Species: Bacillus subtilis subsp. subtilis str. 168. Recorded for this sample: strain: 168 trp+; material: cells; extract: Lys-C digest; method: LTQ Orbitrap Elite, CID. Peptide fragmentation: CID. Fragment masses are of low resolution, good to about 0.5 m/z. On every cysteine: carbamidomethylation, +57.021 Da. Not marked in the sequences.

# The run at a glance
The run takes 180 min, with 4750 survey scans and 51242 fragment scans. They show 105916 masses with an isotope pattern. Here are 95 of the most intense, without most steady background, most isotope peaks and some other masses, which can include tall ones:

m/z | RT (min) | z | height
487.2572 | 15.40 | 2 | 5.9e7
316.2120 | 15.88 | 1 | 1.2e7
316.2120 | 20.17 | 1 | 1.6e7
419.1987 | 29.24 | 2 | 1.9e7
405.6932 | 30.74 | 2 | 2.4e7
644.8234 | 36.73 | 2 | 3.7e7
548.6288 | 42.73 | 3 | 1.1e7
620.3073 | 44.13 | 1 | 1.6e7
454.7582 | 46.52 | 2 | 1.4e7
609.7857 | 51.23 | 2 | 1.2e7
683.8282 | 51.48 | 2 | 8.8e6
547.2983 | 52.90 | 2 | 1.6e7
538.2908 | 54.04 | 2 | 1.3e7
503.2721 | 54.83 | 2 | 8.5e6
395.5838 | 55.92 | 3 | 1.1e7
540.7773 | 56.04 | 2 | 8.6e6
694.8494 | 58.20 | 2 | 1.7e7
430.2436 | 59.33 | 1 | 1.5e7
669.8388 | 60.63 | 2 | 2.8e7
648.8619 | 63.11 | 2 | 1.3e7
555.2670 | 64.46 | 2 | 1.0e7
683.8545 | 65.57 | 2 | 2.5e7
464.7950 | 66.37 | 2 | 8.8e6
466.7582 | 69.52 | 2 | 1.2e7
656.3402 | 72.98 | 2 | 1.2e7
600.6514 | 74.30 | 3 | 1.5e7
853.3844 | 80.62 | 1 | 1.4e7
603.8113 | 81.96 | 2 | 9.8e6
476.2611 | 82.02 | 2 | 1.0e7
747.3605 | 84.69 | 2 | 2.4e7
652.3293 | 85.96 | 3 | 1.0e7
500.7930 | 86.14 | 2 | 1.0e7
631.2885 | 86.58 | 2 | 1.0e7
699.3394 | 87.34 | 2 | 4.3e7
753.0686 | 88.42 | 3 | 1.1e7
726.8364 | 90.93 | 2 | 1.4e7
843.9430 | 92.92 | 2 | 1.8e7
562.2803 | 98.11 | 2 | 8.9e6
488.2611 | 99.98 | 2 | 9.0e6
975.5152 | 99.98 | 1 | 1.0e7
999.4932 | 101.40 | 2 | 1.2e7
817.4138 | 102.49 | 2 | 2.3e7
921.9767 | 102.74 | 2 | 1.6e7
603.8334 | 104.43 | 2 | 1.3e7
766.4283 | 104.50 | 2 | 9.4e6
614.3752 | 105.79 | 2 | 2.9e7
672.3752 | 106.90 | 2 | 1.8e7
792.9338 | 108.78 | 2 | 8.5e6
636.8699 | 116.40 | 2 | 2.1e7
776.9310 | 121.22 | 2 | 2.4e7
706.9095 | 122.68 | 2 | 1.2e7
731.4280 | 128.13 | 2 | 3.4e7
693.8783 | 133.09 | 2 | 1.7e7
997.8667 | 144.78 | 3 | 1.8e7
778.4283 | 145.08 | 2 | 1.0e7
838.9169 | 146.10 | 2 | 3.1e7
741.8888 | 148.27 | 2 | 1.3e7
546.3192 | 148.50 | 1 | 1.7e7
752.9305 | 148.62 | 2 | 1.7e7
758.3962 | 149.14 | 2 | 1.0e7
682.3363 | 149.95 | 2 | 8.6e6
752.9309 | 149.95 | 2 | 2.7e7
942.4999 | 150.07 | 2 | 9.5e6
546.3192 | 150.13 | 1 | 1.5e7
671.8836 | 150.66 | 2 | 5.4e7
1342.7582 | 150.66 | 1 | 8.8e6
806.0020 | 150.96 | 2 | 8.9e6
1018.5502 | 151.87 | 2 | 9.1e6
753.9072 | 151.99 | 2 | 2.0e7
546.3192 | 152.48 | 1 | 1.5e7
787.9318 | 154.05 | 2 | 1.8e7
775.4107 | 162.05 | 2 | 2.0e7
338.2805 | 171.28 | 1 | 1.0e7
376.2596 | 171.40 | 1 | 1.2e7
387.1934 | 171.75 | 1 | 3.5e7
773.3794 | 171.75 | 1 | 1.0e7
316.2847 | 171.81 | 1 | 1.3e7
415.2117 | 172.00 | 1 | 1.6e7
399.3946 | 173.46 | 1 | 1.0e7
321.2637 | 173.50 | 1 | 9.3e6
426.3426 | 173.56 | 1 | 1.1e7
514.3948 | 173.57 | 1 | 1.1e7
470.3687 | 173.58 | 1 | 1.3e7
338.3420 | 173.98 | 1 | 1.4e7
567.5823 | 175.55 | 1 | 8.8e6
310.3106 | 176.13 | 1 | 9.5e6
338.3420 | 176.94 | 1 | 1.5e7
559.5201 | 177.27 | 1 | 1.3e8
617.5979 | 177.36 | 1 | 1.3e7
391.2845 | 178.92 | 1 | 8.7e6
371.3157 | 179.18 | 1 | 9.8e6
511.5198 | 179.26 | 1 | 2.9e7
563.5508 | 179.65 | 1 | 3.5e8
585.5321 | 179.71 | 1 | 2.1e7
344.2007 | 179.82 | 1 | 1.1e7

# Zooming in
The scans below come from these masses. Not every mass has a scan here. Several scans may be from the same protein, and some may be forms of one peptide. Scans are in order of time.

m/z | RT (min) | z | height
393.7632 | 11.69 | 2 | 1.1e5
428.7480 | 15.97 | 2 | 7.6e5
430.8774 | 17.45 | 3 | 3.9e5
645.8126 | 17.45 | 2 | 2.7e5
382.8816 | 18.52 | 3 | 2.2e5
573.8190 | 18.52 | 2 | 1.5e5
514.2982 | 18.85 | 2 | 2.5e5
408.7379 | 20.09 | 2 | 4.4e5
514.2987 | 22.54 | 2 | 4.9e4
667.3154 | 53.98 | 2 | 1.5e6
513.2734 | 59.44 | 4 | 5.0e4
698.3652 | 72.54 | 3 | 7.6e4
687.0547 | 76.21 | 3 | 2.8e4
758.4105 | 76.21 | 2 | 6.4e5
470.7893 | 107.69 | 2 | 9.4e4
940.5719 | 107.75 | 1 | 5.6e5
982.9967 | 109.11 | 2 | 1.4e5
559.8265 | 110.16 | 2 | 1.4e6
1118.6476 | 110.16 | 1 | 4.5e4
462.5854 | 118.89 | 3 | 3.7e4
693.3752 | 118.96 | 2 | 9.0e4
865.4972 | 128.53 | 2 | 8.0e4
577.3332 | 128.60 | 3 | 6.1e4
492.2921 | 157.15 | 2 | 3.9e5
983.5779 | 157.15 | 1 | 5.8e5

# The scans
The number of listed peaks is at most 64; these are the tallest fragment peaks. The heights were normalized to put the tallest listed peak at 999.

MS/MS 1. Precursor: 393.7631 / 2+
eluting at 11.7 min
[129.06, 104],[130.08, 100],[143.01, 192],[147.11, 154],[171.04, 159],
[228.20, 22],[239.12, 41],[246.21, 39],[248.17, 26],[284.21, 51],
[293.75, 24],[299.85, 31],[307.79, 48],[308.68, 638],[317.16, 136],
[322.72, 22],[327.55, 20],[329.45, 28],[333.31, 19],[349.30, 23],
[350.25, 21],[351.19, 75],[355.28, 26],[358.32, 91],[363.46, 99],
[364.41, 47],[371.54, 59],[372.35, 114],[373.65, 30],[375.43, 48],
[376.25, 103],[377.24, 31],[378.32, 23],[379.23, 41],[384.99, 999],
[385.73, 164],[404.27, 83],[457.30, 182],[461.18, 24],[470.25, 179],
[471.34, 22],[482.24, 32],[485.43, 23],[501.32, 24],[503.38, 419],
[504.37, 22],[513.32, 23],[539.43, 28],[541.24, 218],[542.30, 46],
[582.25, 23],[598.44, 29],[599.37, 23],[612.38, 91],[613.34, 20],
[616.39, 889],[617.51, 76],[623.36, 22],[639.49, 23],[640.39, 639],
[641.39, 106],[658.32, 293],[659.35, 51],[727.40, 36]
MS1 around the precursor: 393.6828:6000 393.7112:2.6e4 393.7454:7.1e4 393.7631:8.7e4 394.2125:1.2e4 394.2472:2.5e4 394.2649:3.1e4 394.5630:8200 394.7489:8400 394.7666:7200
Sequence: AVIVRTK, probability 95%
Peak annotations:
[129.06, 104] y1-H2O,[130.08, 100] ?,[143.01, 192] a2,[147.11, 154] y1,[171.04, 159] b2,
[228.20, 22] ?,[239.12, 41] ?,[246.21, 39] ?,[248.17, 26] y2,[284.21, 51] b3,
[293.75, 24] ?,[299.85, 31] ?,[307.79, 48] ?,[308.68, 638] y5++,[317.16, 136] ?,
[322.72, 22] ?,[327.55, 20] ?,[329.45, 28] ?,[333.31, 19] ?,[349.30, 23] ?,
[350.25, 21] ?,[351.19, 75] ?,[355.28, 26] a4,[358.32, 91] y6++,[363.46, 99] ?,
[364.41, 47] ?,[371.54, 59] ?,[372.35, 114] ?,[373.65, 30] ?,[375.43, 48] ?,
[376.25, 103] ?,[377.24, 31] ?,[378.32, 23] ?,[379.23, 41] ?,[384.99, 999] p-H2O++,
[385.73, 164] p-NH3++,[404.27, 83] y3,[457.30, 182] ?,[461.18, 24] ?,[470.25, 179] ?,
[471.34, 22] ?,[482.24, 32] ?,[485.43, 23] ?,[501.32, 24] ?,[503.38, 419] y4,
[504.37, 22] y4 iso1,[513.32, 23] ?,[539.43, 28] b5,[541.24, 218] ?,[542.30, 46] ?,
[582.25, 23] ?,[598.44, 29] y5-H2O,[599.37, 23] ?,[612.38, 91] a6,[613.34, 20] ?,
[616.39, 889] y5,[617.51, 76] y5 iso1,[623.36, 22] b6-NH3,[639.49, 23] ?,[640.39, 639] b6,
[641.39, 106] b6 iso1,[658.32, 293] ?,[659.35, 51] ?,[727.40, 36] ?

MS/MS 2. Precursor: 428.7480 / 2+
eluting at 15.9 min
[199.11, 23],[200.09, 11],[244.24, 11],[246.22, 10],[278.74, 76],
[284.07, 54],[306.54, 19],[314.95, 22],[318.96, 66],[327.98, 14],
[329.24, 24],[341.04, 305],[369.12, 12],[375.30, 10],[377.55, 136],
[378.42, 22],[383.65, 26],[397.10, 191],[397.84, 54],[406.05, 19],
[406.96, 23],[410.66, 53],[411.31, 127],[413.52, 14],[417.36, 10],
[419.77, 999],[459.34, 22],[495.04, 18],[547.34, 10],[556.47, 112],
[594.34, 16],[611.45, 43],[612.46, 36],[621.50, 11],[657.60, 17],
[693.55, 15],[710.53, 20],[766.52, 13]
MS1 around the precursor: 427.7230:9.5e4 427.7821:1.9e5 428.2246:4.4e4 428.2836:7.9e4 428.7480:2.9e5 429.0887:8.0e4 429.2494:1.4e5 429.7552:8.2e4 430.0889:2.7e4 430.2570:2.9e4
Sequence: QATPGGVVK, probability 99%
Peak annotations:
[199.11, 23] ?,[200.09, 11] ?,[244.24, 11] ?,[246.22, 10] ?,[278.74, 76] y6++,
[284.07, 54] ?,[306.54, 19] ?,[314.95, 22] ?,[318.96, 66] ?,[327.98, 14] ?,
[329.24, 24] y7++,[341.04, 305] ?,[369.12, 12] ?,[375.30, 10] ?,[377.55, 136] ?,
[378.42, 22] ?,[383.65, 26] ?,[397.10, 191] ?,[397.84, 54] ?,[406.05, 19] ?,
[406.96, 23] ?,[410.66, 53] ?,[411.31, 127] ?,[413.52, 14] ?,[417.36, 10] ?,
[419.77, 999] p-H2O++,[459.34, 22] y5,[495.04, 18] ?,[547.34, 10] ?,[556.47, 112] y6,
[594.34, 16] ?,[611.45, 43] b7,[612.46, 36] ?,[621.50, 11] ?,[657.60, 17] ?,
[693.55, 15] ?,[710.53, 20] ?,[766.52, 13] ?

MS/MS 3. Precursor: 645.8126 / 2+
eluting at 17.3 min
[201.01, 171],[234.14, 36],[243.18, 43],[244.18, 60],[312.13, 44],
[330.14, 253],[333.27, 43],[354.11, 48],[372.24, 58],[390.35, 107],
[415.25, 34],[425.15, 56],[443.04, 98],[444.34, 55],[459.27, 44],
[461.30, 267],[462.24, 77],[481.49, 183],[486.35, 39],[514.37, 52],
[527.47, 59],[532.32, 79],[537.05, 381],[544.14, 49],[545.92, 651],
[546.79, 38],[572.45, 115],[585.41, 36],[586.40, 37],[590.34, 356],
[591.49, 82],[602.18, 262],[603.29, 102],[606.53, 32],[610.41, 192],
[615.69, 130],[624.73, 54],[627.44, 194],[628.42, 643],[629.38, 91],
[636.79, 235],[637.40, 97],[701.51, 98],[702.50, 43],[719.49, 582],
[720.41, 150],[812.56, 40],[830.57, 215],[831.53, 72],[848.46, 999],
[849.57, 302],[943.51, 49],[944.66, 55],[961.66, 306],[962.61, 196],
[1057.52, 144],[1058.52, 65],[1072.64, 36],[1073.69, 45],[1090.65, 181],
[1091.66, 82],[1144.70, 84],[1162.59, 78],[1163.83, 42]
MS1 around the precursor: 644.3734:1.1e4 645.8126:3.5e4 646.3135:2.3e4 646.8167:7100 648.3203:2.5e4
Sequence: AEEIEEEARSK, probability 99%
Peak annotations:
[201.01, 171] b2,[234.14, 36] y2,[243.18, 43] ?,[244.18, 60] ?,[312.13, 44] b3-H2O,
[330.14, 253] b3,[333.27, 43] ?,[354.11, 48] ?,[372.24, 58] y3-H2O,[390.35, 107] y3,
[415.25, 34] a4,[425.15, 56] ?,[443.04, 98] b4,[444.34, 55] y4-NH3,[459.27, 44] ?,
[461.30, 267] y4,[462.24, 77] y4 iso1,[481.49, 183] y8++,[486.35, 39] ?,[514.37, 52] ?,
[527.47, 59] ?,[532.32, 79] ?,[537.05, 381] y9-H2O++,[544.14, 49] ?,[545.92, 651] y9++,
[546.79, 38] ?,[572.45, 115] b5 or y5-H2O,[585.41, 36] ?,[586.40, 37] ?,[590.34, 356] y5,
[591.49, 82] y5 iso1,[602.18, 262] ?,[603.29, 102] ?,[606.53, 32] ?,[610.41, 192] y10++,
[615.69, 130] ?,[624.73, 54] ?,[627.44, 194] ?,[628.42, 643] ?,[629.38, 91] ?,
[636.79, 235] p-H2O++,[637.40, 97] ?,[701.51, 98] b6 or y6-H2O,[702.50, 43] ?,[719.49, 582] y6,
[720.41, 150] y6 iso1,[812.56, 40] b7-H2O,[830.57, 215] b7 or y7-H2O,[831.53, 72] ?,[848.46, 999] y7,
[849.57, 302] y7 iso1,[943.51, 49] y8-H2O,[944.66, 55] y8-NH3,[961.66, 306] y8,[962.61, 196] y8 iso1,
[1057.52, 144] b9,[1058.52, 65] b9 iso1,[1072.64, 36] y9-H2O,[1073.69, 45] y9-NH3,[1090.65, 181] y9,
[1091.66, 82] y9 iso1,[1144.70, 84] b10,[1162.59, 78] ?,[1163.83, 42] ?

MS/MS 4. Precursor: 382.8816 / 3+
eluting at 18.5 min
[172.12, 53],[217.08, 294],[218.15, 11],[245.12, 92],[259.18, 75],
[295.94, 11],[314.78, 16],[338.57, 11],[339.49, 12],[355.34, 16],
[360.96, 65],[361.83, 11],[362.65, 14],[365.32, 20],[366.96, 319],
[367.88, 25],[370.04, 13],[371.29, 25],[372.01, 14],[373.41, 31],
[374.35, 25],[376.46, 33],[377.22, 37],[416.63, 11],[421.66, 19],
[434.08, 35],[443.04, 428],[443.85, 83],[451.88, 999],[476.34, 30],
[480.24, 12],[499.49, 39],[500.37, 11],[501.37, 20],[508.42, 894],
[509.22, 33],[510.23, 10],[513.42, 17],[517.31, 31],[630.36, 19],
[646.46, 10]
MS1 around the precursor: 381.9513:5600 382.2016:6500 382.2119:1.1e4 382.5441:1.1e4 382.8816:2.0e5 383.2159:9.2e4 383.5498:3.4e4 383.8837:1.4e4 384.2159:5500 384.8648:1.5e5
Sequence: MIQQETRLK, probability 99%
Peak annotations:
[172.12, 53] ?,[217.08, 294] a2,[218.15, 11] ?,[245.12, 92] b2,[259.18, 75] ?,
[295.94, 11] ?,[314.78, 16] ?,[338.57, 11] ?,[339.49, 12] ?,[355.34, 16] ?,
[360.96, 65] ?,[361.83, 11] ?,[362.65, 14] ?,[365.32, 20] ?,[366.96, 319] ?,
[367.88, 25] ?,[370.04, 13] ?,[371.29, 25] ?,[372.01, 14] ?,[373.41, 31] b3,
[374.35, 25] ?,[376.46, 33] ?,[377.22, 37] ?,[416.63, 11] ?,[421.66, 19] ?,
[434.08, 35] ?,[443.04, 428] y7-H2O++,[443.85, 83] ?,[451.88, 999] y7++,[476.34, 30] ?,
[480.24, 12] ?,[499.49, 39] ?,[500.37, 11] ?,[501.37, 20] b4,[508.42, 894] y8++,
[509.22, 33] ?,[510.23, 10] ?,[513.42, 17] ?,[517.31, 31] y4,[630.36, 19] ?,
[646.46, 10] ?

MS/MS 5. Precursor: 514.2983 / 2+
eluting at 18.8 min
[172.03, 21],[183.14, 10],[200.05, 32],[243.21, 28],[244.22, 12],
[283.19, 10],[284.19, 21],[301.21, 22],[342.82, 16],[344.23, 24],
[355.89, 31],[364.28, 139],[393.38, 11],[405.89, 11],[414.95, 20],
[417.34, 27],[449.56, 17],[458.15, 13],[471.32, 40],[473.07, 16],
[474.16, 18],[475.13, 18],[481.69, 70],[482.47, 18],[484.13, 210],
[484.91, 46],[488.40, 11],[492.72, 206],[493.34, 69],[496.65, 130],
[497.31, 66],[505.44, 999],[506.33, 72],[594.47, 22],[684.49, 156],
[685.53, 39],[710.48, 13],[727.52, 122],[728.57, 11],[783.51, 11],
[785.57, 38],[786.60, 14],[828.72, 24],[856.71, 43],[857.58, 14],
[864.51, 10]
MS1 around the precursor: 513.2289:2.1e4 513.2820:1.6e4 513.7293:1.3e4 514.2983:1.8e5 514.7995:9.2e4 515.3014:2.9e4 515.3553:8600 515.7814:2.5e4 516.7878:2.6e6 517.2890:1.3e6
Sequence: QATPGGVVK[+43.0058]K, probability 35%
Peak annotations:
[172.03, 21] a2,[183.14, 10] ?,[200.05, 32] b2,[243.21, 28] ?,[244.22, 12] ?,
[283.19, 10] ?,[284.19, 21] b3-NH3,[301.21, 22] ?,[342.82, 16] ?,[344.23, 24] ?,
[355.89, 31] ?,[364.28, 139] y7++,[393.38, 11] ?,[405.89, 11] ?,[414.95, 20] ?,
[417.34, 27] y3,[449.56, 17] ?,[458.15, 13] ?,[471.32, 40] ?,[473.07, 16] ?,
[474.16, 18] ?,[475.13, 18] ?,[481.69, 70] ?,[482.47, 18] ?,[484.13, 210] ?,
[484.91, 46] ?,[488.40, 11] ?,[492.72, 206] ?,[493.34, 69] ?,[496.65, 130] ?,
[497.31, 66] ?,[505.44, 999] p-H2O++,[506.33, 72] ?,[594.47, 22] b7-NH3,[684.49, 156] ?,
[685.53, 39] ?,[710.48, 13] ?,[727.52, 122] y7,[728.57, 11] y7 iso1,[783.51, 11] ?,
[785.57, 38] ?,[786.60, 14] ?,[828.72, 24] ?,[856.71, 43] ?,[857.58, 14] ?,
[864.51, 10] ?

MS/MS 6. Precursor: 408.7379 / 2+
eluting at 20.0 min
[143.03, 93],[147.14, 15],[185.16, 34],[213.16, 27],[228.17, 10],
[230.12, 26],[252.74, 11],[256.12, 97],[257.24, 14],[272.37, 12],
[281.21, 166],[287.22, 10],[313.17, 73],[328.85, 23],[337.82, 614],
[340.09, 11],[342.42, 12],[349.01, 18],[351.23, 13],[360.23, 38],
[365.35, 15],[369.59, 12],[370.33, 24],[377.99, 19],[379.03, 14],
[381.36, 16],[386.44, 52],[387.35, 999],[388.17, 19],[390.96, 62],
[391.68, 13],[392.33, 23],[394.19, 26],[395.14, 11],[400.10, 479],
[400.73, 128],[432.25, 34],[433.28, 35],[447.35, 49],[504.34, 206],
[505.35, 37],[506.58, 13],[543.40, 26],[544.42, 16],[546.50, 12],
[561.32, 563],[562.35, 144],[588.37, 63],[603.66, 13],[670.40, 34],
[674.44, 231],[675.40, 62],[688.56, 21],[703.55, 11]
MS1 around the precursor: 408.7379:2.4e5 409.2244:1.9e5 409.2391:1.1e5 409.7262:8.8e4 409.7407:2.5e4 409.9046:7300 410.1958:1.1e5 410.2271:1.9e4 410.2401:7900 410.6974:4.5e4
Sequence: [+43.0058]-VLGGSGRK, probability 85%
Peak annotations:
[143.03, 93] b1,[147.14, 15] ?,[185.16, 34] ?,[213.16, 27] ?,[228.17, 10] ?,
[230.12, 26] ?,[252.74, 11] ?,[256.12, 97] b2,[257.24, 14] ?,[272.37, 12] ?,
[281.21, 166] y6++,[287.22, 10] ?,[313.17, 73] b3,[328.85, 23] ?,[337.82, 614] y7++,
[340.09, 11] ?,[342.42, 12] ?,[349.01, 18] ?,[351.23, 13] ?,[360.23, 38] y3,
[365.35, 15] ?,[369.59, 12] ?,[370.33, 24] b4,[377.99, 19] ?,[379.03, 14] ?,
[381.36, 16] ?,[386.44, 52] ?,[387.35, 999] ?,[388.17, 19] ?,[390.96, 62] ?,
[391.68, 13] ?,[392.33, 23] ?,[394.19, 26] ?,[395.14, 11] ?,[400.10, 479] p-H2O++,
[400.73, 128] ?,[432.25, 34] ?,[433.28, 35] ?,[447.35, 49] y4,[504.34, 206] y5,
[505.35, 37] y5 iso1,[506.58, 13] ?,[543.40, 26] y6-H2O,[544.42, 16] ?,[546.50, 12] ?,
[561.32, 563] y6,[562.35, 144] y6 iso1,[588.37, 63] ?,[603.66, 13] ?,[670.40, 34] b7,
[674.44, 231] y7,[675.40, 62] y7 iso1,[688.56, 21] ?,[703.55, 11] ?

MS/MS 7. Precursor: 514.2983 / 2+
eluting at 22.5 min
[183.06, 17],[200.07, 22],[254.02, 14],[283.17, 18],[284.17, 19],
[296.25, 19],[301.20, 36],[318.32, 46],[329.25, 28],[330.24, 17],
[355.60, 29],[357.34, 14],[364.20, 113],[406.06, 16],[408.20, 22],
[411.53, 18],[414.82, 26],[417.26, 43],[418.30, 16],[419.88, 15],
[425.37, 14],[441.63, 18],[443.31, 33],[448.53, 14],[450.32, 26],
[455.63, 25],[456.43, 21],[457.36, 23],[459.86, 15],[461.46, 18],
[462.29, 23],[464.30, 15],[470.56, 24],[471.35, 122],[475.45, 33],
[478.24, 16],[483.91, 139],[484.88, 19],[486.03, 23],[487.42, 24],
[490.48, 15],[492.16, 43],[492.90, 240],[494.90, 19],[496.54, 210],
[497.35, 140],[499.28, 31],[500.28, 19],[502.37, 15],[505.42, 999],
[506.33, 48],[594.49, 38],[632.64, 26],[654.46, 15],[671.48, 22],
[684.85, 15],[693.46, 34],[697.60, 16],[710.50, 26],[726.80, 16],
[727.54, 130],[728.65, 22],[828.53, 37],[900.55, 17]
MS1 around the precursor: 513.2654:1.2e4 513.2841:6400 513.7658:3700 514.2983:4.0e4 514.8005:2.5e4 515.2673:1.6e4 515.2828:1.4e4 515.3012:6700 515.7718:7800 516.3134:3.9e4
Compared with scan 2, this peptide measures about 171.10 Da heavier. Shifted by that mass, divided by the ion's charge: scan 2's y6 to 727.54 (y7 here), y6++ to 364.20 (y7++ here), y7++ to 414.82 (y8++ here).
Sequence: QATPGGVVK[+43.0058]K, probability 80%; else QATPGGVVKK[+43.0058], probability 10%
Same sequence; the site is what is uncertain.
Peak annotations for the first candidate:
[183.06, 17] ?,[200.07, 22] b2,[254.02, 14] ?,[283.17, 18] ?,[284.17, 19] ?,
[296.25, 19] ?,[301.20, 36] b3,[318.32, 46] y2,[329.25, 28] ?,[330.24, 17] ?,
[355.60, 29] ?,[357.34, 14] ?,[364.20, 113] y7++,[406.06, 16] ?,[408.20, 22] ?,
[411.53, 18] ?,[414.82, 26] y8++,[417.26, 43] y3,[418.30, 16] y3 iso1,[419.88, 15] ?,
[425.37, 14] ?,[441.63, 18] ?,[443.31, 33] ?,[448.53, 14] ?,[450.32, 26] y9++,
[455.63, 25] ?,[456.43, 21] ?,[457.36, 23] ?,[459.86, 15] ?,[461.46, 18] ?,
[462.29, 23] ?,[464.30, 15] ?,[470.56, 24] ?,[471.35, 122] ?,[475.45, 33] ?,
[478.24, 16] ?,[483.91, 139] ?,[484.88, 19] ?,[486.03, 23] ?,[487.42, 24] ?,
[490.48, 15] ?,[492.16, 43] ?,[492.90, 240] ?,[494.90, 19] ?,[496.54, 210] ?,
[497.35, 140] ?,[499.28, 31] ?,[500.28, 19] ?,[502.37, 15] ?,[505.42, 999] p-H2O++,
[506.33, 48] ?,[594.49, 38] b7-NH3,[632.64, 26] ?,[654.46, 15] ?,[671.48, 22] ?,
[684.85, 15] ?,[693.46, 34] b8-NH3,[697.60, 16] ?,[710.50, 26] ?,[726.80, 16] ?,
[727.54, 130] y7,[728.65, 22] y7 iso1,[828.53, 37] y8,[900.55, 17] ?

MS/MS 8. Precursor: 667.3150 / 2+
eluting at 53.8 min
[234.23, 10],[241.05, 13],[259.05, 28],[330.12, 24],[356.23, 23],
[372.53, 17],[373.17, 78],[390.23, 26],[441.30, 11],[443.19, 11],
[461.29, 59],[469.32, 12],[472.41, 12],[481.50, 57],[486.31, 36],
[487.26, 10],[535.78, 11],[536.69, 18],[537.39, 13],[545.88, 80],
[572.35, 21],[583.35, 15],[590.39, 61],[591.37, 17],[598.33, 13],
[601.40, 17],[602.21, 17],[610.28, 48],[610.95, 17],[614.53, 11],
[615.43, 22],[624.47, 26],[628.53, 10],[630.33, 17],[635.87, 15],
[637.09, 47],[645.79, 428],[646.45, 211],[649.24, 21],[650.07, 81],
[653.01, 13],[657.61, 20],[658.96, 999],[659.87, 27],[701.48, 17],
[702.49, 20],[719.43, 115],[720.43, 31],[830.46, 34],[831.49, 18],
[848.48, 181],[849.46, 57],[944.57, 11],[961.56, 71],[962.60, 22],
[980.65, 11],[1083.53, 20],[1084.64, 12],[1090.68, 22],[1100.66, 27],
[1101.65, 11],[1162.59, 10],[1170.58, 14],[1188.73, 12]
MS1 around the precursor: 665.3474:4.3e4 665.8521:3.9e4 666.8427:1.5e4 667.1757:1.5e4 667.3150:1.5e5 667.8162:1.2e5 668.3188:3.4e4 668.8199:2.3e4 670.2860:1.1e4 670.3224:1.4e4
Relative to scan 3, this peptide measures about 43.00 Da heavier. Shared peaks include that scan's y5, y6, y7, y8, y8++, y9, y9++ and y10++. Moved by the same mass: scan 3's b3 to 373.17, b4 to 486.31, b9 to 1100.66.
Sequence: [+43.0058]-AEEIEEEARSK, probability 90%
Peak annotations:
[234.23, 10] ?,[241.05, 13] ?,[259.05, 28] ?,[330.12, 24] ?,[356.23, 23] ?,
[372.53, 17] ?,[373.17, 78] b3,[390.23, 26] y3,[441.30, 11] ?,[443.19, 11] ?,
[461.29, 59] y4,[469.32, 12] ?,[472.41, 12] ?,[481.50, 57] y8++,[486.31, 36] b4,
[487.26, 10] b4 iso1,[535.78, 11] ?,[536.69, 18] ?,[537.39, 13] ?,[545.88, 80] y9++,
[572.35, 21] y5-H2O,[583.35, 15] ?,[590.39, 61] y5,[591.37, 17] y5 iso1,[598.33, 13] ?,
[601.40, 17] ?,[602.21, 17] ?,[610.28, 48] y10++,[610.95, 17] ?,[614.53, 11] ?,
[615.43, 22] b5,[624.47, 26] ?,[628.53, 10] ?,[630.33, 17] ?,[635.87, 15] ?,
[637.09, 47] ?,[645.79, 428] ?,[646.45, 211] ?,[649.24, 21] ?,[650.07, 81] ?,
[653.01, 13] ?,[657.61, 20] ?,[658.96, 999] ?,[659.87, 27] ?,[701.48, 17] ?,
[702.49, 20] ?,[719.43, 115] y6,[720.43, 31] y6 iso1,[830.46, 34] y7-H2O,[831.49, 18] ?,
[848.48, 181] y7,[849.46, 57] y7 iso1,[944.57, 11] ?,[961.56, 71] y8,[962.60, 22] y8 iso1,
[980.65, 11] ?,[1083.53, 20] b9-NH3,[1084.64, 12] b9-NH3 iso1,[1090.68, 22] y9,[1100.66, 27] b9,
[1101.65, 11] b9 iso1,[1162.59, 10] ?,[1170.58, 14] ?,[1188.73, 12] ?

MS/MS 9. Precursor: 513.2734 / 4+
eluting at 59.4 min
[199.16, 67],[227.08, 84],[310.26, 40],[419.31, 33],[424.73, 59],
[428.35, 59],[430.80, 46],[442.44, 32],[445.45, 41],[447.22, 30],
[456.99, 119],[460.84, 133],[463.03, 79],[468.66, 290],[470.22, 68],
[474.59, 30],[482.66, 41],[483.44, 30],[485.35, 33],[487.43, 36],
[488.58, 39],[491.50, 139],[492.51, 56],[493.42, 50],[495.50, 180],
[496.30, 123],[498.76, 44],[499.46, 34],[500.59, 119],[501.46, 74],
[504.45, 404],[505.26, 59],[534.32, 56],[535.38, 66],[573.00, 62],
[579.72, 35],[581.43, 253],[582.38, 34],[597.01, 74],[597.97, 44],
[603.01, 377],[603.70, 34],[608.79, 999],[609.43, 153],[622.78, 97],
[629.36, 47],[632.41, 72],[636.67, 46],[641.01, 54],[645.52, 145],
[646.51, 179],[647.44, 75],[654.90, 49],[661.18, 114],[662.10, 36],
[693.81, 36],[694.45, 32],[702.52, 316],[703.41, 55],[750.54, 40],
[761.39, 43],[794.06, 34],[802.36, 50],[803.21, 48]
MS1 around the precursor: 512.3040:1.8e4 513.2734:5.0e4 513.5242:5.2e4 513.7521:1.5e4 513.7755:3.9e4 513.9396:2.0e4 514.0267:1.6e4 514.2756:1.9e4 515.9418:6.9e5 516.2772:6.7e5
Sequence: LLGYSINQQIENDRMKK, probability 99%
Peak annotations:
[199.16, 67] a2,[227.08, 84] b2,[310.26, 40] ?,[419.31, 33] ?,[424.73, 59] ?,
[428.35, 59] ?,[430.80, 46] ?,[442.44, 32] ?,[445.45, 41] ?,[447.22, 30] b4,
[456.99, 119] ?,[460.84, 133] y7++,[463.03, 79] ?,[468.66, 290] y11+++,[470.22, 68] ?,
[474.59, 30] ?,[482.66, 41] ?,[483.44, 30] ?,[485.35, 33] ?,[487.43, 36] ?,
[488.58, 39] ?,[491.50, 139] ?,[492.51, 56] ?,[493.42, 50] ?,[495.50, 180] ?,
[496.30, 123] ?,[498.76, 44] ?,[499.46, 34] ?,[500.59, 119] ?,[501.46, 74] ?,
[504.45, 404] ?,[505.26, 59] ?,[534.32, 56] b5,[535.38, 66] ?,[573.00, 62] ?,
[579.72, 35] ?,[581.43, 253] y9++,[582.38, 34] ?,[597.01, 74] ?,[597.97, 44] ?,
[603.01, 377] ?,[603.70, 34] ?,[608.79, 999] y15+++,[609.43, 153] ?,[622.78, 97] ?,
[629.36, 47] ?,[632.41, 72] ?,[636.67, 46] ?,[641.01, 54] ?,[645.52, 145] y10++,
[646.51, 179] y16+++,[647.44, 75] ?,[654.90, 49] ?,[661.18, 114] ?,[662.10, 36] ?,
[693.81, 36] ?,[694.45, 32] ?,[702.52, 316] y11++,[703.41, 55] ?,[750.54, 40] ?,
[761.39, 43] b7,[794.06, 34] ?,[802.36, 50] ?,[803.21, 48] ?

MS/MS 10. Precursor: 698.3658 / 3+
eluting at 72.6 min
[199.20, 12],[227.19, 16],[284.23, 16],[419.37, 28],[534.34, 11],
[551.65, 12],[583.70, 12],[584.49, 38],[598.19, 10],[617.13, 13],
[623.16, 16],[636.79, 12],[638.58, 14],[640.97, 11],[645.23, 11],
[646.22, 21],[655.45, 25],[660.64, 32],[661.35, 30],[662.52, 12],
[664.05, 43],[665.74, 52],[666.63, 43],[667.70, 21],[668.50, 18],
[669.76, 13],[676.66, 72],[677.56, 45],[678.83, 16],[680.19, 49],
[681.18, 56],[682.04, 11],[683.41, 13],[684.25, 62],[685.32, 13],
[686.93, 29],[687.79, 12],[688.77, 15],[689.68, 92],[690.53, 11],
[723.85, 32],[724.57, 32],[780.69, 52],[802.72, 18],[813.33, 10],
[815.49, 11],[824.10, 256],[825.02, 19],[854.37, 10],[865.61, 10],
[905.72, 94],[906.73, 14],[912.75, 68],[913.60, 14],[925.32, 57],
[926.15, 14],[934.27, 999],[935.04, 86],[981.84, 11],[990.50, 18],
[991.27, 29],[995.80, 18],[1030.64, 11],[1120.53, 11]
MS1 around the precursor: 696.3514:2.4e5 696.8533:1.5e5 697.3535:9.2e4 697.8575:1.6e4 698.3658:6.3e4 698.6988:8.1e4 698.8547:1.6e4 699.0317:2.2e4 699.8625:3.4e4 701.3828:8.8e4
Sequence: unknown

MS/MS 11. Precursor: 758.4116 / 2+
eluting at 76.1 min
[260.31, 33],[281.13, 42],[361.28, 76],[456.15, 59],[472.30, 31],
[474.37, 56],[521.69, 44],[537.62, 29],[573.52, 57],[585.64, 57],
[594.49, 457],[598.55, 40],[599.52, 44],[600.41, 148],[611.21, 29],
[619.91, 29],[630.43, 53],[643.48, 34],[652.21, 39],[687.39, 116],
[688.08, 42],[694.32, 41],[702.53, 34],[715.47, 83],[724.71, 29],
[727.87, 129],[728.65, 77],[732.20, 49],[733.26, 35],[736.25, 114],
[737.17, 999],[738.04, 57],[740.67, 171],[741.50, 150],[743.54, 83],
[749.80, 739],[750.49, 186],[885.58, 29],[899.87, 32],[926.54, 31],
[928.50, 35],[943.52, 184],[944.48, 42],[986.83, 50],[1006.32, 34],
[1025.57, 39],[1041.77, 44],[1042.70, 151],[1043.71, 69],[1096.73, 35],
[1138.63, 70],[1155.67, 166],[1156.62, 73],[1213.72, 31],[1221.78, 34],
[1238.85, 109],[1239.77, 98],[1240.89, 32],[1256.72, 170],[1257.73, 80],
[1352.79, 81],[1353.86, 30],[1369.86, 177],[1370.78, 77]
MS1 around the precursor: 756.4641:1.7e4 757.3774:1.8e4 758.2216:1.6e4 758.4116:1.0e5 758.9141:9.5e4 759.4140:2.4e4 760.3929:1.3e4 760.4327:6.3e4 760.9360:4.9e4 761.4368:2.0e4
Sequence: [+43.0058]-VADNSGAREVLTIK, probability 90%
Peak annotations:
[260.31, 33] y2,[281.13, 42] ?,[361.28, 76] y3,[456.15, 59] ?,[472.30, 31] ?,
[474.37, 56] y4,[521.69, 44] ?,[537.62, 29] ?,[573.52, 57] y5,[585.64, 57] ?,
[594.49, 457] y11++,[598.55, 40] ?,[599.52, 44] ?,[600.41, 148] ?,[611.21, 29] ?,
[619.91, 29] ?,[630.43, 53] a7,[643.48, 34] ?,[652.21, 39] ?,[687.39, 116] y13++,
[688.08, 42] ?,[694.32, 41] ?,[702.53, 34] y6,[715.47, 83] ?,[724.71, 29] ?,
[727.87, 129] ?,[728.65, 77] ?,[732.20, 49] ?,[733.26, 35] ?,[736.25, 114] ?,
[737.17, 999] ?,[738.04, 57] ?,[740.67, 171] ?,[741.50, 150] ?,[743.54, 83] ?,
[749.80, 739] p-H2O++,[750.49, 186] ?,[885.58, 29] ?,[899.87, 32] ?,[926.54, 31] b9-NH3,
[928.50, 35] ?,[943.52, 184] b9,[944.48, 42] b9 iso1,[986.83, 50] ?,[1006.32, 34] ?,
[1025.57, 39] b10-NH3,[1041.77, 44] ?,[1042.70, 151] b10,[1043.71, 69] b10 iso1,[1096.73, 35] ?,
[1138.63, 70] b11-NH3,[1155.67, 166] b11,[1156.62, 73] b11 iso1,[1213.72, 31] ?,[1221.78, 34] ?,
[1238.85, 109] ?,[1239.77, 98] ?,[1240.89, 32] ?,[1256.72, 170] b12,[1257.73, 80] b12 iso1,
[1352.79, 81] b13-NH3,[1353.86, 30] b13-NH3 iso1,[1369.86, 177] b13,[1370.78, 77] b13 iso1

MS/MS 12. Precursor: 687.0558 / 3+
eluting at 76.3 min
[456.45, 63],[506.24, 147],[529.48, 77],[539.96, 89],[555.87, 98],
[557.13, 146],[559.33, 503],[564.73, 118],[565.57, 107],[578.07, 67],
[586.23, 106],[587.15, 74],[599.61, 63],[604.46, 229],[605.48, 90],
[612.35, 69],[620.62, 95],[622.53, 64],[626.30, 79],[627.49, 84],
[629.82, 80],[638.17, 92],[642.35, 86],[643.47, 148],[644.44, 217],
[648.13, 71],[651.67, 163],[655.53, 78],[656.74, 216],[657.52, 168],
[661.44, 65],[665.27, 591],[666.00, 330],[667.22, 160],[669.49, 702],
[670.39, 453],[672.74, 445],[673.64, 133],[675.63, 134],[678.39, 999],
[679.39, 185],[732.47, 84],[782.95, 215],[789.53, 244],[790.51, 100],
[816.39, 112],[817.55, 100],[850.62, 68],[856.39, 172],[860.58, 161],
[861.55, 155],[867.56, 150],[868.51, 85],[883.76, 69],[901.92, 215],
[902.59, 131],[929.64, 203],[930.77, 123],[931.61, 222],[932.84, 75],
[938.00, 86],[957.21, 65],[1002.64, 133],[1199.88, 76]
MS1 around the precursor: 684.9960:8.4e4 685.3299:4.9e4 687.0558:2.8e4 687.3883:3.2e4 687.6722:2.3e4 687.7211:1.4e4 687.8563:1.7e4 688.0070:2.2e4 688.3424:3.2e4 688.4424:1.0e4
Sequence: TRIINSMLQAAAGKPVNFK, probability 99%
Peak annotations:
[456.45, 63] ?,[506.24, 147] ?,[529.48, 77] b9++,[539.96, 89] ?,[555.87, 98] b10-H2O++,
[557.13, 146] ?,[559.33, 503] ?,[564.73, 118] ?,[565.57, 107] ?,[578.07, 67] ?,
[586.23, 106] ?,[587.15, 74] ?,[599.61, 63] ?,[604.46, 229] y5,[605.48, 90] y5 iso1,
[612.35, 69] ?,[620.62, 95] ?,[622.53, 64] y12++,[626.30, 79] ?,[627.49, 84] ?,
[629.82, 80] ?,[638.17, 92] ?,[642.35, 86] ?,[643.47, 148] ?,[644.44, 217] ?,
[648.13, 71] ?,[651.67, 163] ?,[655.53, 78] b13-H2O++,[656.74, 216] ?,[657.52, 168] ?,
[661.44, 65] ?,[665.27, 591] ?,[666.00, 330] ?,[667.22, 160] ?,[669.49, 702] ?,
[670.39, 453] ?,[672.74, 445] ?,[673.64, 133] ?,[675.63, 134] ?,[678.39, 999] ?,
[679.39, 185] ?,[732.47, 84] y6,[782.95, 215] ?,[789.53, 244] y7,[790.51, 100] y7 iso1,
[816.39, 112] ?,[817.55, 100] ?,[850.62, 68] ?,[856.39, 172] ?,[860.58, 161] y8,
[861.55, 155] ?,[867.56, 150] ?,[868.51, 85] ?,[883.76, 69] b17++,[901.92, 215] y17++,
[902.59, 131] ?,[929.64, 203] b8,[930.77, 123] b8 iso1,[931.61, 222] y9,[932.84, 75] ?,
[938.00, 86] ?,[957.21, 65] b18++,[1002.64, 133] y10,[1199.88, 76] b11

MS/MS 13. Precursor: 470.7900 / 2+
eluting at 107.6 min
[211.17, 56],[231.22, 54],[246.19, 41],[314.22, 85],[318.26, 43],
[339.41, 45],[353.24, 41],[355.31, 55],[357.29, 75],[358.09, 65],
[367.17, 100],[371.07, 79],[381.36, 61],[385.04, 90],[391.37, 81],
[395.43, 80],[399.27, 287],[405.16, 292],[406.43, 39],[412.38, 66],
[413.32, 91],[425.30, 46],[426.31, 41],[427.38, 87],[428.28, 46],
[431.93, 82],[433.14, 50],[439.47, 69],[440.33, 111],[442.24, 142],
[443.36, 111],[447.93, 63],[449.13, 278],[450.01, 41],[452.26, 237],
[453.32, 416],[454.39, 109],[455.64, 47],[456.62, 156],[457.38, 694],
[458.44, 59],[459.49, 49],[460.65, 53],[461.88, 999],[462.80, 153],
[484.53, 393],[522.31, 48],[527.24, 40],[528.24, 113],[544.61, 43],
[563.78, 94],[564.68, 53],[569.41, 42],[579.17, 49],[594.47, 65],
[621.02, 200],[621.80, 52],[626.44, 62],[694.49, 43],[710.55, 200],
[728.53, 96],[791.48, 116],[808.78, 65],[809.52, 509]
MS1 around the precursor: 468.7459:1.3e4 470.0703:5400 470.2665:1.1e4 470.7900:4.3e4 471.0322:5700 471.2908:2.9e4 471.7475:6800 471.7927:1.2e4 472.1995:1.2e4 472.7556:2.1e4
Sequence: IVSLAPEVI, probability 98%
Peak annotations:
[211.17, 56] ?,[231.22, 54] y2,[246.19, 41] ?,[314.22, 85] ?,[318.26, 43] ?,
[339.41, 45] ?,[353.24, 41] ?,[355.31, 55] ?,[357.29, 75] ?,[358.09, 65] ?,
[367.17, 100] ?,[371.07, 79] ?,[381.36, 61] ?,[385.04, 90] ?,[391.37, 81] ?,
[395.43, 80] b4-H2O,[399.27, 287] ?,[405.16, 292] ?,[406.43, 39] ?,[412.38, 66] ?,
[413.32, 91] b4,[425.30, 46] ?,[426.31, 41] ?,[427.38, 87] ?,[428.28, 46] ?,
[431.93, 82] ?,[433.14, 50] ?,[439.47, 69] ?,[440.33, 111] ?,[442.24, 142] ?,
[443.36, 111] ?,[447.93, 63] ?,[449.13, 278] ?,[450.01, 41] ?,[452.26, 237] ?,
[453.32, 416] ?,[454.39, 109] ?,[455.64, 47] ?,[456.62, 156] ?,[457.38, 694] y4,
[458.44, 59] y4 iso1,[459.49, 49] ?,[460.65, 53] ?,[461.88, 999] p-H2O++,[462.80, 153] ?,
[484.53, 393] b5,[522.31, 48] ?,[527.24, 40] ?,[528.24, 113] ?,[544.61, 43] ?,
[563.78, 94] ?,[564.68, 53] ?,[569.41, 42] ?,[579.17, 49] ?,[594.47, 65] ?,
[621.02, 200] ?,[621.80, 52] ?,[626.44, 62] ?,[694.49, 43] ?,[710.55, 200] b7,
[728.53, 96] y7,[791.48, 116] b8-H2O,[808.78, 65] ?,[809.52, 509] b8

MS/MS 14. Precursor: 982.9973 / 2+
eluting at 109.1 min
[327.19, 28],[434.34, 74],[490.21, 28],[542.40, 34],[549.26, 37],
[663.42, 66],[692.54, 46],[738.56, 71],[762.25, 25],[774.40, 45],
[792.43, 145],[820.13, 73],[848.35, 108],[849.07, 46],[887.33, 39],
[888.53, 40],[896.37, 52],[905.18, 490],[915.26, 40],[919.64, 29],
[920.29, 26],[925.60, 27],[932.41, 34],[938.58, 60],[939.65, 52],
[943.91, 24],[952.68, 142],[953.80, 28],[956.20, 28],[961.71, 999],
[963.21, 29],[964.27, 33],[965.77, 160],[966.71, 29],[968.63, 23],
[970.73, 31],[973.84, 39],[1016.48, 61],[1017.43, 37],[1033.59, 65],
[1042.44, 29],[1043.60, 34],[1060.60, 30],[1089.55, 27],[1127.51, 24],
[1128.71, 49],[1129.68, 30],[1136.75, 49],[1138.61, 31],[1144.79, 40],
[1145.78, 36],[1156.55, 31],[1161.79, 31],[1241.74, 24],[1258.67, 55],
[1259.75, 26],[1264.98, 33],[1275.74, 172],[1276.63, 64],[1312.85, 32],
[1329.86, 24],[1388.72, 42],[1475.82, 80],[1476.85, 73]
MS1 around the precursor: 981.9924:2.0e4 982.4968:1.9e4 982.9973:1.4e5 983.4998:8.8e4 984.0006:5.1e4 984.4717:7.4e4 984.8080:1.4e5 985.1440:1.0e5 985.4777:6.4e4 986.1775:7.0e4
Sequence: [+43.0058]-LLGYSINQQIENDRMK, probability 80%
Peak annotations:
[327.19, 28] b3,[434.34, 74] y3,[490.21, 28] ?,[542.40, 34] ?,[549.26, 37] y4,
[663.42, 66] y5,[692.54, 46] ?,[738.56, 71] y12++,[762.25, 25] ?,[774.40, 45] y6-H2O,
[792.43, 145] y6,[820.13, 73] ?,[848.35, 108] y14++,[849.07, 46] ?,[887.33, 39] ?,
[888.53, 40] y7-NH3,[896.37, 52] ?,[905.18, 490] y15++,[915.26, 40] ?,[919.64, 29] ?,
[920.29, 26] ?,[925.60, 27] ?,[932.41, 34] ?,[938.58, 60] ?,[939.65, 52] ?,
[943.91, 24] ?,[952.68, 142] ?,[953.80, 28] ?,[956.20, 28] ?,[961.71, 999] ?,
[963.21, 29] ?,[964.27, 33] ?,[965.77, 160] ?,[966.71, 29] ?,[968.63, 23] ?,
[970.73, 31] ?,[973.84, 39] ?,[1016.48, 61] y8-NH3,[1017.43, 37] y8-NH3 iso1,[1033.59, 65] y8,
[1042.44, 29] ?,[1043.60, 34] b9-NH3,[1060.60, 30] b9,[1089.55, 27] ?,[1127.51, 24] ?,
[1128.71, 49] ?,[1129.68, 30] ?,[1136.75, 49] ?,[1138.61, 31] ?,[1144.79, 40] ?,
[1145.78, 36] ?,[1156.55, 31] ?,[1161.79, 31] y9,[1241.74, 24] ?,[1258.67, 55] y10-NH3,
[1259.75, 26] y10-NH3 iso1,[1264.98, 33] ?,[1275.74, 172] y10,[1276.63, 64] y10 iso1,[1312.85, 32] ?,
[1329.86, 24] ?,[1388.72, 42] y11,[1475.82, 80] y12,[1476.85, 73] y12 iso1

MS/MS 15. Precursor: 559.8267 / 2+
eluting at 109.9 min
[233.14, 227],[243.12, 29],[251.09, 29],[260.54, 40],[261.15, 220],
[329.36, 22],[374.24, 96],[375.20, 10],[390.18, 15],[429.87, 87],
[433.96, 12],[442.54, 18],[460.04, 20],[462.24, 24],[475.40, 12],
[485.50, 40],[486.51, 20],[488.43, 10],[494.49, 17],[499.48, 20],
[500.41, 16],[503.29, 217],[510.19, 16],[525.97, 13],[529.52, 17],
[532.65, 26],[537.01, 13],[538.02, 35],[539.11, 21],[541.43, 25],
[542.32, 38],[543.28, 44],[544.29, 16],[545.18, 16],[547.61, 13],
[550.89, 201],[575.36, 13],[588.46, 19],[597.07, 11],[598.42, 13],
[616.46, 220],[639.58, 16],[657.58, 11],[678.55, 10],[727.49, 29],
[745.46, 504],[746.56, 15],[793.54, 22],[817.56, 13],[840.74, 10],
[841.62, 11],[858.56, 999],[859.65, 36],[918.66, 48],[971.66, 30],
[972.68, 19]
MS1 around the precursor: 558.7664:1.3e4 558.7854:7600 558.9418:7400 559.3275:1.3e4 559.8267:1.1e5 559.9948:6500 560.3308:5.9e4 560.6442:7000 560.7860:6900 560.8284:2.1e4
Sequence: FLIELENLK, probability 99%
Peak annotations:
[233.14, 227] a2,[243.12, 29] ?,[251.09, 29] ?,[260.54, 40] ?,[261.15, 220] b2,
[329.36, 22] ?,[374.24, 96] y3 or b3,[375.20, 10] ?,[390.18, 15] ?,[429.87, 87] y7++,
[433.96, 12] ?,[442.54, 18] ?,[460.04, 20] ?,[462.24, 24] ?,[475.40, 12] ?,
[485.50, 40] ?,[486.51, 20] ?,[488.43, 10] ?,[494.49, 17] ?,[499.48, 20] ?,
[500.41, 16] ?,[503.29, 217] y4 or b4,[510.19, 16] ?,[525.97, 13] ?,[529.52, 17] ?,
[532.65, 26] ?,[537.01, 13] ?,[538.02, 35] ?,[539.11, 21] ?,[541.43, 25] ?,
[542.32, 38] ?,[543.28, 44] ?,[544.29, 16] ?,[545.18, 16] ?,[547.61, 13] ?,
[550.89, 201] p-H2O++,[575.36, 13] ?,[588.46, 19] ?,[597.07, 11] ?,[598.42, 13] ?,
[616.46, 220] y5 or b5,[639.58, 16] ?,[657.58, 11] ?,[678.55, 10] ?,[727.49, 29] ?,
[745.46, 504] y6,[746.56, 15] y6 iso1,[793.54, 22] ?,[817.56, 13] ?,[840.74, 10] ?,
[841.62, 11] ?,[858.56, 999] y7,[859.65, 36] ?,[918.66, 48] ?,[971.66, 30] y8,
[972.68, 19] ?

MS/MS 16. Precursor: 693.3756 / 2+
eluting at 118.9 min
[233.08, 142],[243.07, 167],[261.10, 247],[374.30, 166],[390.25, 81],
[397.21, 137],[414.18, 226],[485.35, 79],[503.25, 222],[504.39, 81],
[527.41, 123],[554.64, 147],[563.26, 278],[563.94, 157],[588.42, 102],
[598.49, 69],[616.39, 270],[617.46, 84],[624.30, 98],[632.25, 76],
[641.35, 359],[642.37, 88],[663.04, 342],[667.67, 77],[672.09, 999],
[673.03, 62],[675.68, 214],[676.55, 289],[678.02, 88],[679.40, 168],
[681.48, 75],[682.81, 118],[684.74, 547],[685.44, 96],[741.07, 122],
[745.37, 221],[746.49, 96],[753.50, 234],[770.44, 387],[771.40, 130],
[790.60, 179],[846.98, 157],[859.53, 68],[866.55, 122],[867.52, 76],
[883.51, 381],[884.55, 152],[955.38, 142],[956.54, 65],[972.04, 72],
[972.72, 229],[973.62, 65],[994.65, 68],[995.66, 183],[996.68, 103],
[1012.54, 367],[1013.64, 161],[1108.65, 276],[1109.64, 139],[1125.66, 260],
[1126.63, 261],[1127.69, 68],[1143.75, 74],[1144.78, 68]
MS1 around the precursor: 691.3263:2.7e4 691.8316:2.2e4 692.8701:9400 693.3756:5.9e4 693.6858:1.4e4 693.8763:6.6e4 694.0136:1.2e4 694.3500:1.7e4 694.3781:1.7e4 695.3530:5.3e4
Against scan 15, the neutral mass is about 267.10 Da heavier. Recurring here: that scan's b2. Shifted by that mass: scan 15's y6 to 1012.54 (y8 here), y7 to 1125.66 (y9 here).
Sequence: FLIELENLK[+43.0058]SH, probability 90%
Peak annotations:
[233.08, 142] ?,[243.07, 167] y2,[261.10, 247] b2,[374.30, 166] b3,[390.25, 81] ?,
[397.21, 137] y3-NH3,[414.18, 226] y3,[485.35, 79] b4-H2O,[503.25, 222] b4,[504.39, 81] b4 iso1,
[527.41, 123] y4,[554.64, 147] ?,[563.26, 278] ?,[563.94, 157] ?,[588.42, 102] a5,
[598.49, 69] b5-H2O,[616.39, 270] b5,[617.46, 84] b5 iso1,[624.30, 98] y5-NH3,[632.25, 76] ?,
[641.35, 359] y5,[642.37, 88] y5 iso1,[663.04, 342] ?,[667.67, 77] ?,[672.09, 999] ?,
[673.03, 62] ?,[675.68, 214] ?,[676.55, 289] ?,[678.02, 88] ?,[679.40, 168] ?,
[681.48, 75] ?,[682.81, 118] ?,[684.74, 547] p-H2O++,[685.44, 96] ?,[741.07, 122] ?,
[745.37, 221] b6,[746.49, 96] b6 iso1,[753.50, 234] ?,[770.44, 387] y6,[771.40, 130] y6 iso1,
[790.60, 179] ?,[846.98, 157] ?,[859.53, 68] b7,[866.55, 122] ?,[867.52, 76] ?,
[883.51, 381] y7,[884.55, 152] y7 iso1,[955.38, 142] ?,[956.54, 65] ?,[972.04, 72] ?,
[972.72, 229] ?,[973.62, 65] ?,[994.65, 68] y8-H2O,[995.66, 183] ?,[996.68, 103] ?,
[1012.54, 367] y8,[1013.64, 161] y8 iso1,[1108.65, 276] ?,[1109.64, 139] ?,[1125.66, 260] y9,
[1126.63, 261] b9-NH3,[1127.69, 68] b9-NH3 iso1,[1143.75, 74] b9,[1144.78, 68] ?

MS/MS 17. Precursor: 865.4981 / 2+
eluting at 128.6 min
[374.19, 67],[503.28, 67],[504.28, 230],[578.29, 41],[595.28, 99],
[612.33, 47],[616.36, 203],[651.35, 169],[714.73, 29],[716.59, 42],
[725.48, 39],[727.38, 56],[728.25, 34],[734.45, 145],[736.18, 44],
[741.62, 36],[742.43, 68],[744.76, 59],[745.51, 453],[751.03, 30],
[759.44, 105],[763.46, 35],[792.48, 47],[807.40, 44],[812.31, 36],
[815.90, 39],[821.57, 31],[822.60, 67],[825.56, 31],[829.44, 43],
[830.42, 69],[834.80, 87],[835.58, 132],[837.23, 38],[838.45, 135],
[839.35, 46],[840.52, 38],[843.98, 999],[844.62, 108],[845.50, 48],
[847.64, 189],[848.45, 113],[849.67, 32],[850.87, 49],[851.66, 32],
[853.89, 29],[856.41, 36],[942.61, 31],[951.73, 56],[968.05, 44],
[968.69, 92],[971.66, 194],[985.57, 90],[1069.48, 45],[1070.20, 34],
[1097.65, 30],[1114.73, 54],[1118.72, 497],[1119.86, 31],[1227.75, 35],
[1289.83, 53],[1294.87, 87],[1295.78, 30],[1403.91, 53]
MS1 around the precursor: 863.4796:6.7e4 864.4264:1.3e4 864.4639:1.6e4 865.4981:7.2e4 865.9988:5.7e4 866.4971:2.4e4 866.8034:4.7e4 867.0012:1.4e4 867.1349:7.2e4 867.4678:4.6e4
Sequence: VLNNK[+43.0058]FLIELENLK, probability 90%
Peak annotations:
[374.19, 67] y3,[503.28, 67] y4,[504.28, 230] ?,[578.29, 41] ?,[595.28, 99] b5-NH3,
[612.33, 47] b5,[616.36, 203] y5,[651.35, 169] ?,[714.73, 29] ?,[716.59, 42] ?,
[725.48, 39] ?,[727.38, 56] y6-H2O,[728.25, 34] y6-H2O iso1,[734.45, 145] ?,[736.18, 44] ?,
[741.62, 36] ?,[742.43, 68] b6-NH3,[744.76, 59] ?,[745.51, 453] y6,[751.03, 30] ?,
[759.44, 105] b6,[763.46, 35] ?,[792.48, 47] ?,[807.40, 44] ?,[812.31, 36] ?,
[815.90, 39] ?,[821.57, 31] ?,[822.60, 67] ?,[825.56, 31] ?,[829.44, 43] ?,
[830.42, 69] ?,[834.80, 87] ?,[835.58, 132] ?,[837.23, 38] ?,[838.45, 135] ?,
[839.35, 46] ?,[840.52, 38] ?,[843.98, 999] ?,[844.62, 108] ?,[845.50, 48] ?,
[847.64, 189] ?,[848.45, 113] ?,[849.67, 32] ?,[850.87, 49] ?,[851.66, 32] ?,
[853.89, 29] ?,[856.41, 36] ?,[942.61, 31] ?,[951.73, 56] ?,[968.05, 44] ?,
[968.69, 92] b8-NH3,[971.66, 194] y8,[985.57, 90] b8,[1069.48, 45] ?,[1070.20, 34] ?,
[1097.65, 30] b9-NH3,[1114.73, 54] b9,[1118.72, 497] y9,[1119.86, 31] y9 iso1,[1227.75, 35] b10,
[1289.83, 53] y10,[1294.87, 87] ?,[1295.78, 30] ?,[1403.91, 53] y11

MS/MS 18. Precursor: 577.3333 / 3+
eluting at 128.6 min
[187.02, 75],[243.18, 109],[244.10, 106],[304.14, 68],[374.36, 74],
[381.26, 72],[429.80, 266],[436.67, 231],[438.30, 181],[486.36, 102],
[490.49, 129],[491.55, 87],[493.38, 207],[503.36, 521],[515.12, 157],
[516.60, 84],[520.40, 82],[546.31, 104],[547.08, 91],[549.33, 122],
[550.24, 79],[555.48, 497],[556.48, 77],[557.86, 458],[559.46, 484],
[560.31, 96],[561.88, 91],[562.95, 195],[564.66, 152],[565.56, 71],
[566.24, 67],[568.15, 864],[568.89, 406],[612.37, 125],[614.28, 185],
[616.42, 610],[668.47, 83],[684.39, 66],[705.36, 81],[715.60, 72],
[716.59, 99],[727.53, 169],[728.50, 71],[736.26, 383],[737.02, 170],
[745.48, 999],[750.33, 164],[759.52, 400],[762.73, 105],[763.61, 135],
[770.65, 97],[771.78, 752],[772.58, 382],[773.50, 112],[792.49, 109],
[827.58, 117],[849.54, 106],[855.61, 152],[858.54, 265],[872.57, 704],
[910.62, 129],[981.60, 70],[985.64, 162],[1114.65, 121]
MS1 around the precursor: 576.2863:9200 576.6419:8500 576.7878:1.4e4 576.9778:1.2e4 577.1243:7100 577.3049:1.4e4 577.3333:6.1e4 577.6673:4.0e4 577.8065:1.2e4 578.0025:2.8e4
Same neutral mass as scan 17, at another charge and at about the same time. Shared peaks include that scan's b5, b8, b9, y3, y4, y5 and y6.
Sequence: VLNNK[+43.0058]FLIELENLK, probability 50%; else [+43.0058]-VLNNKFLIELENLK, probability 35%
Same sequence; the site is what is uncertain.
Peak annotations for the first candidate:
[187.02, 75] ?,[243.18, 109] ?,[244.10, 106] ?,[304.14, 68] ?,[374.36, 74] y3,
[381.26, 72] ?,[429.80, 266] y7++,[436.67, 231] b7++,[438.30, 181] ?,[486.36, 102] y8++ or y4-NH3,
[490.49, 129] ?,[491.55, 87] ?,[493.38, 207] b8++,[503.36, 521] y4,[515.12, 157] ?,
[516.60, 84] ?,[520.40, 82] ?,[546.31, 104] ?,[547.08, 91] ?,[549.33, 122] ?,
[550.24, 79] ?,[555.48, 497] ?,[556.48, 77] ?,[557.86, 458] b9++,[559.46, 484] ?,
[560.31, 96] ?,[561.88, 91] ?,[562.95, 195] ?,[564.66, 152] ?,[565.56, 71] ?,
[566.24, 67] ?,[568.15, 864] ?,[568.89, 406] ?,[612.37, 125] b5,[614.28, 185] b10++,
[616.42, 610] y5,[668.47, 83] ?,[684.39, 66] ?,[705.36, 81] ?,[715.60, 72] ?,
[716.59, 99] ?,[727.53, 169] ?,[728.50, 71] ?,[736.26, 383] b12++,[737.02, 170] ?,
[745.48, 999] y6,[750.33, 164] ?,[759.52, 400] b6 or y12++,[762.73, 105] ?,[763.61, 135] ?,
[770.65, 97] ?,[771.78, 752] ?,[772.58, 382] ?,[773.50, 112] ?,[792.49, 109] b13++,
[827.58, 117] ?,[849.54, 106] ?,[855.61, 152] ?,[858.54, 265] y7,[872.57, 704] b7,
[910.62, 129] ?,[981.60, 70] ?,[985.64, 162] b8,[1114.65, 121] b9

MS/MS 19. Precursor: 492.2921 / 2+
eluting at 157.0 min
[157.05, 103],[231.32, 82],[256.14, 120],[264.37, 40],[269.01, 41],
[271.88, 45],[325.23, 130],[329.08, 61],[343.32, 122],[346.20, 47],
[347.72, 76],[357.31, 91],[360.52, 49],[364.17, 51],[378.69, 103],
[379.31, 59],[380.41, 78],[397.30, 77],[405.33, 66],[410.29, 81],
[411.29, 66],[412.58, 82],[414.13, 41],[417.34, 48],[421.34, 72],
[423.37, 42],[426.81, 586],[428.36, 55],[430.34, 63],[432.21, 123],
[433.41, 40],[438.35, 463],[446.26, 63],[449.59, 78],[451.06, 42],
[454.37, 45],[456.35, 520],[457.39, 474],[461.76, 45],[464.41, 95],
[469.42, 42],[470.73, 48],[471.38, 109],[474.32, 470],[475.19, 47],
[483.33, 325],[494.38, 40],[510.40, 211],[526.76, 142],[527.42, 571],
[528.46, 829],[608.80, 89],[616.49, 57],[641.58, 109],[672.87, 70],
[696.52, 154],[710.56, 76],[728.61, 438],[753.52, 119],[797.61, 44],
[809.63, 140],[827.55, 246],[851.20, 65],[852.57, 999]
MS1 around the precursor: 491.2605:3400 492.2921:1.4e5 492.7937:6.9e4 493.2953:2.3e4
Against scan 13, the neutral mass is about 43.00 Da heavier. Shared peaks include that scan's y2, y4 and y7. Shifted by that mass: that scan's b4 to 456.35, b5 to 527.42, b7 to 753.52, b8 to 852.57.
Sequence: [+43.0058]-IVSLAPEVI, probability 90%
Peak annotations:
[157.05, 103] b1,[231.32, 82] y2,[256.14, 120] b2,[264.37, 40] ?,[269.01, 41] ?,
[271.88, 45] ?,[325.23, 130] b3-H2O,[329.08, 61] ?,[343.32, 122] b3,[346.20, 47] ?,
[347.72, 76] ?,[357.31, 91] ?,[360.52, 49] ?,[364.17, 51] ?,[378.69, 103] ?,
[379.31, 59] ?,[380.41, 78] ?,[397.30, 77] ?,[405.33, 66] ?,[410.29, 81] ?,
[411.29, 66] ?,[412.58, 82] ?,[414.13, 41] ?,[417.34, 48] ?,[421.34, 72] ?,
[423.37, 42] ?,[426.81, 586] ?,[428.36, 55] a4,[430.34, 63] ?,[432.21, 123] ?,
[433.41, 40] ?,[438.35, 463] b4-H2O,[446.26, 63] ?,[449.59, 78] ?,[451.06, 42] ?,
[454.37, 45] ?,[456.35, 520] b4,[457.39, 474] y4,[461.76, 45] ?,[464.41, 95] ?,
[469.42, 42] ?,[470.73, 48] ?,[471.38, 109] ?,[474.32, 470] ?,[475.19, 47] ?,
[483.33, 325] p-H2O++,[494.38, 40] ?,[510.40, 211] y5-H2O,[526.76, 142] ?,[527.42, 571] b5,
[528.46, 829] y5,[608.80, 89] ?,[616.49, 57] ?,[641.58, 109] y6,[672.87, 70] ?,
[696.52, 154] ?,[710.56, 76] y7-H2O,[728.61, 438] y7,[753.52, 119] b7,[797.61, 44] ?,
[809.63, 140] y8-H2O,[827.55, 246] y8,[851.20, 65] ?,[852.57, 999] b8

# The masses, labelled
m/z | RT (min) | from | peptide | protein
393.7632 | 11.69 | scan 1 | AVIVRTK | rplN
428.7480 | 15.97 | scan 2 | QATPGGVVK | rplN
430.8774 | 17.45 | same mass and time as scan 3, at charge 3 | AEEIEEEARSK | codY
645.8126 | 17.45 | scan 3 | AEEIEEEARSK | codY
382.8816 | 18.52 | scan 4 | MIQQETRLK | rplN
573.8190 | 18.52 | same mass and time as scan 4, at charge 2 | MIQQETRLK | rplN
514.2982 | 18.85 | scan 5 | QATPGGVVK[+43.0058]K (only a guess) | rplN, if the peptide is right
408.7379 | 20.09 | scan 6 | [+43.0058]-VLGGSGRK | rplN
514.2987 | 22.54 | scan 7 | QATPGGVVK[+43.0058]K (site uncertain) | rplN
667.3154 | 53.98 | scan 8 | [+43.0058]-AEEIEEEARSK | codY
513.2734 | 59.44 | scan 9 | LLGYSINQQIENDRMKK | codY
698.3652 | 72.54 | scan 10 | unknown | -
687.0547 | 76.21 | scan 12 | TRIINSMLQAAAGKPVNFK | codY
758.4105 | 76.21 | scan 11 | [+43.0058]-VADNSGAREVLTIK | rplN
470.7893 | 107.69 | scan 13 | IVSLAPEVI | rplN
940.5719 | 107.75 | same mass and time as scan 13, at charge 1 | IVSLAPEVI | rplN
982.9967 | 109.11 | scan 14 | [+43.0058]-LLGYSINQQIENDRMK (uncertain) | codY, if the peptide is right
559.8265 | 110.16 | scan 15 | FLIELENLK | codY
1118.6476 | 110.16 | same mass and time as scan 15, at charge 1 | FLIELENLK | codY
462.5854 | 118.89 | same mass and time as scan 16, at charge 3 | FLIELENLK[+43.0058]SH | codY
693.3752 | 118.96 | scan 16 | FLIELENLK[+43.0058]SH | codY
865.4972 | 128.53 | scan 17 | VLNNK[+43.0058]FLIELENLK | codY
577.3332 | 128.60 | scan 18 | VLNNK[+43.0058]FLIELENLK (site uncertain) | codY
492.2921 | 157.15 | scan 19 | [+43.0058]-IVSLAPEVI | rplN
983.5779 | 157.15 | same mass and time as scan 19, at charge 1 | [+43.0058]-IVSLAPEVI | rplN

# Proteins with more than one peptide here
- Scans 1, 2, 4, 6, 7, 11, 13 and 19: 7 peptides of Large ribosomal subunit protein uL14 (rplN, P12875). These scans cover residues 1-31, 45-54, 60-66 and 114-122 of its 122 residues. Scan 5 may belong here too.
- Scans 3, 8, 9, 12, 15, 16, 17 and 18: 6 peptides of Global transcriptional regulator CodY (codY, P39779). These scans cover residues 7-25, 48-64, 159-169 and 244-259 of its 259 residues. Scan 14 may belong here too.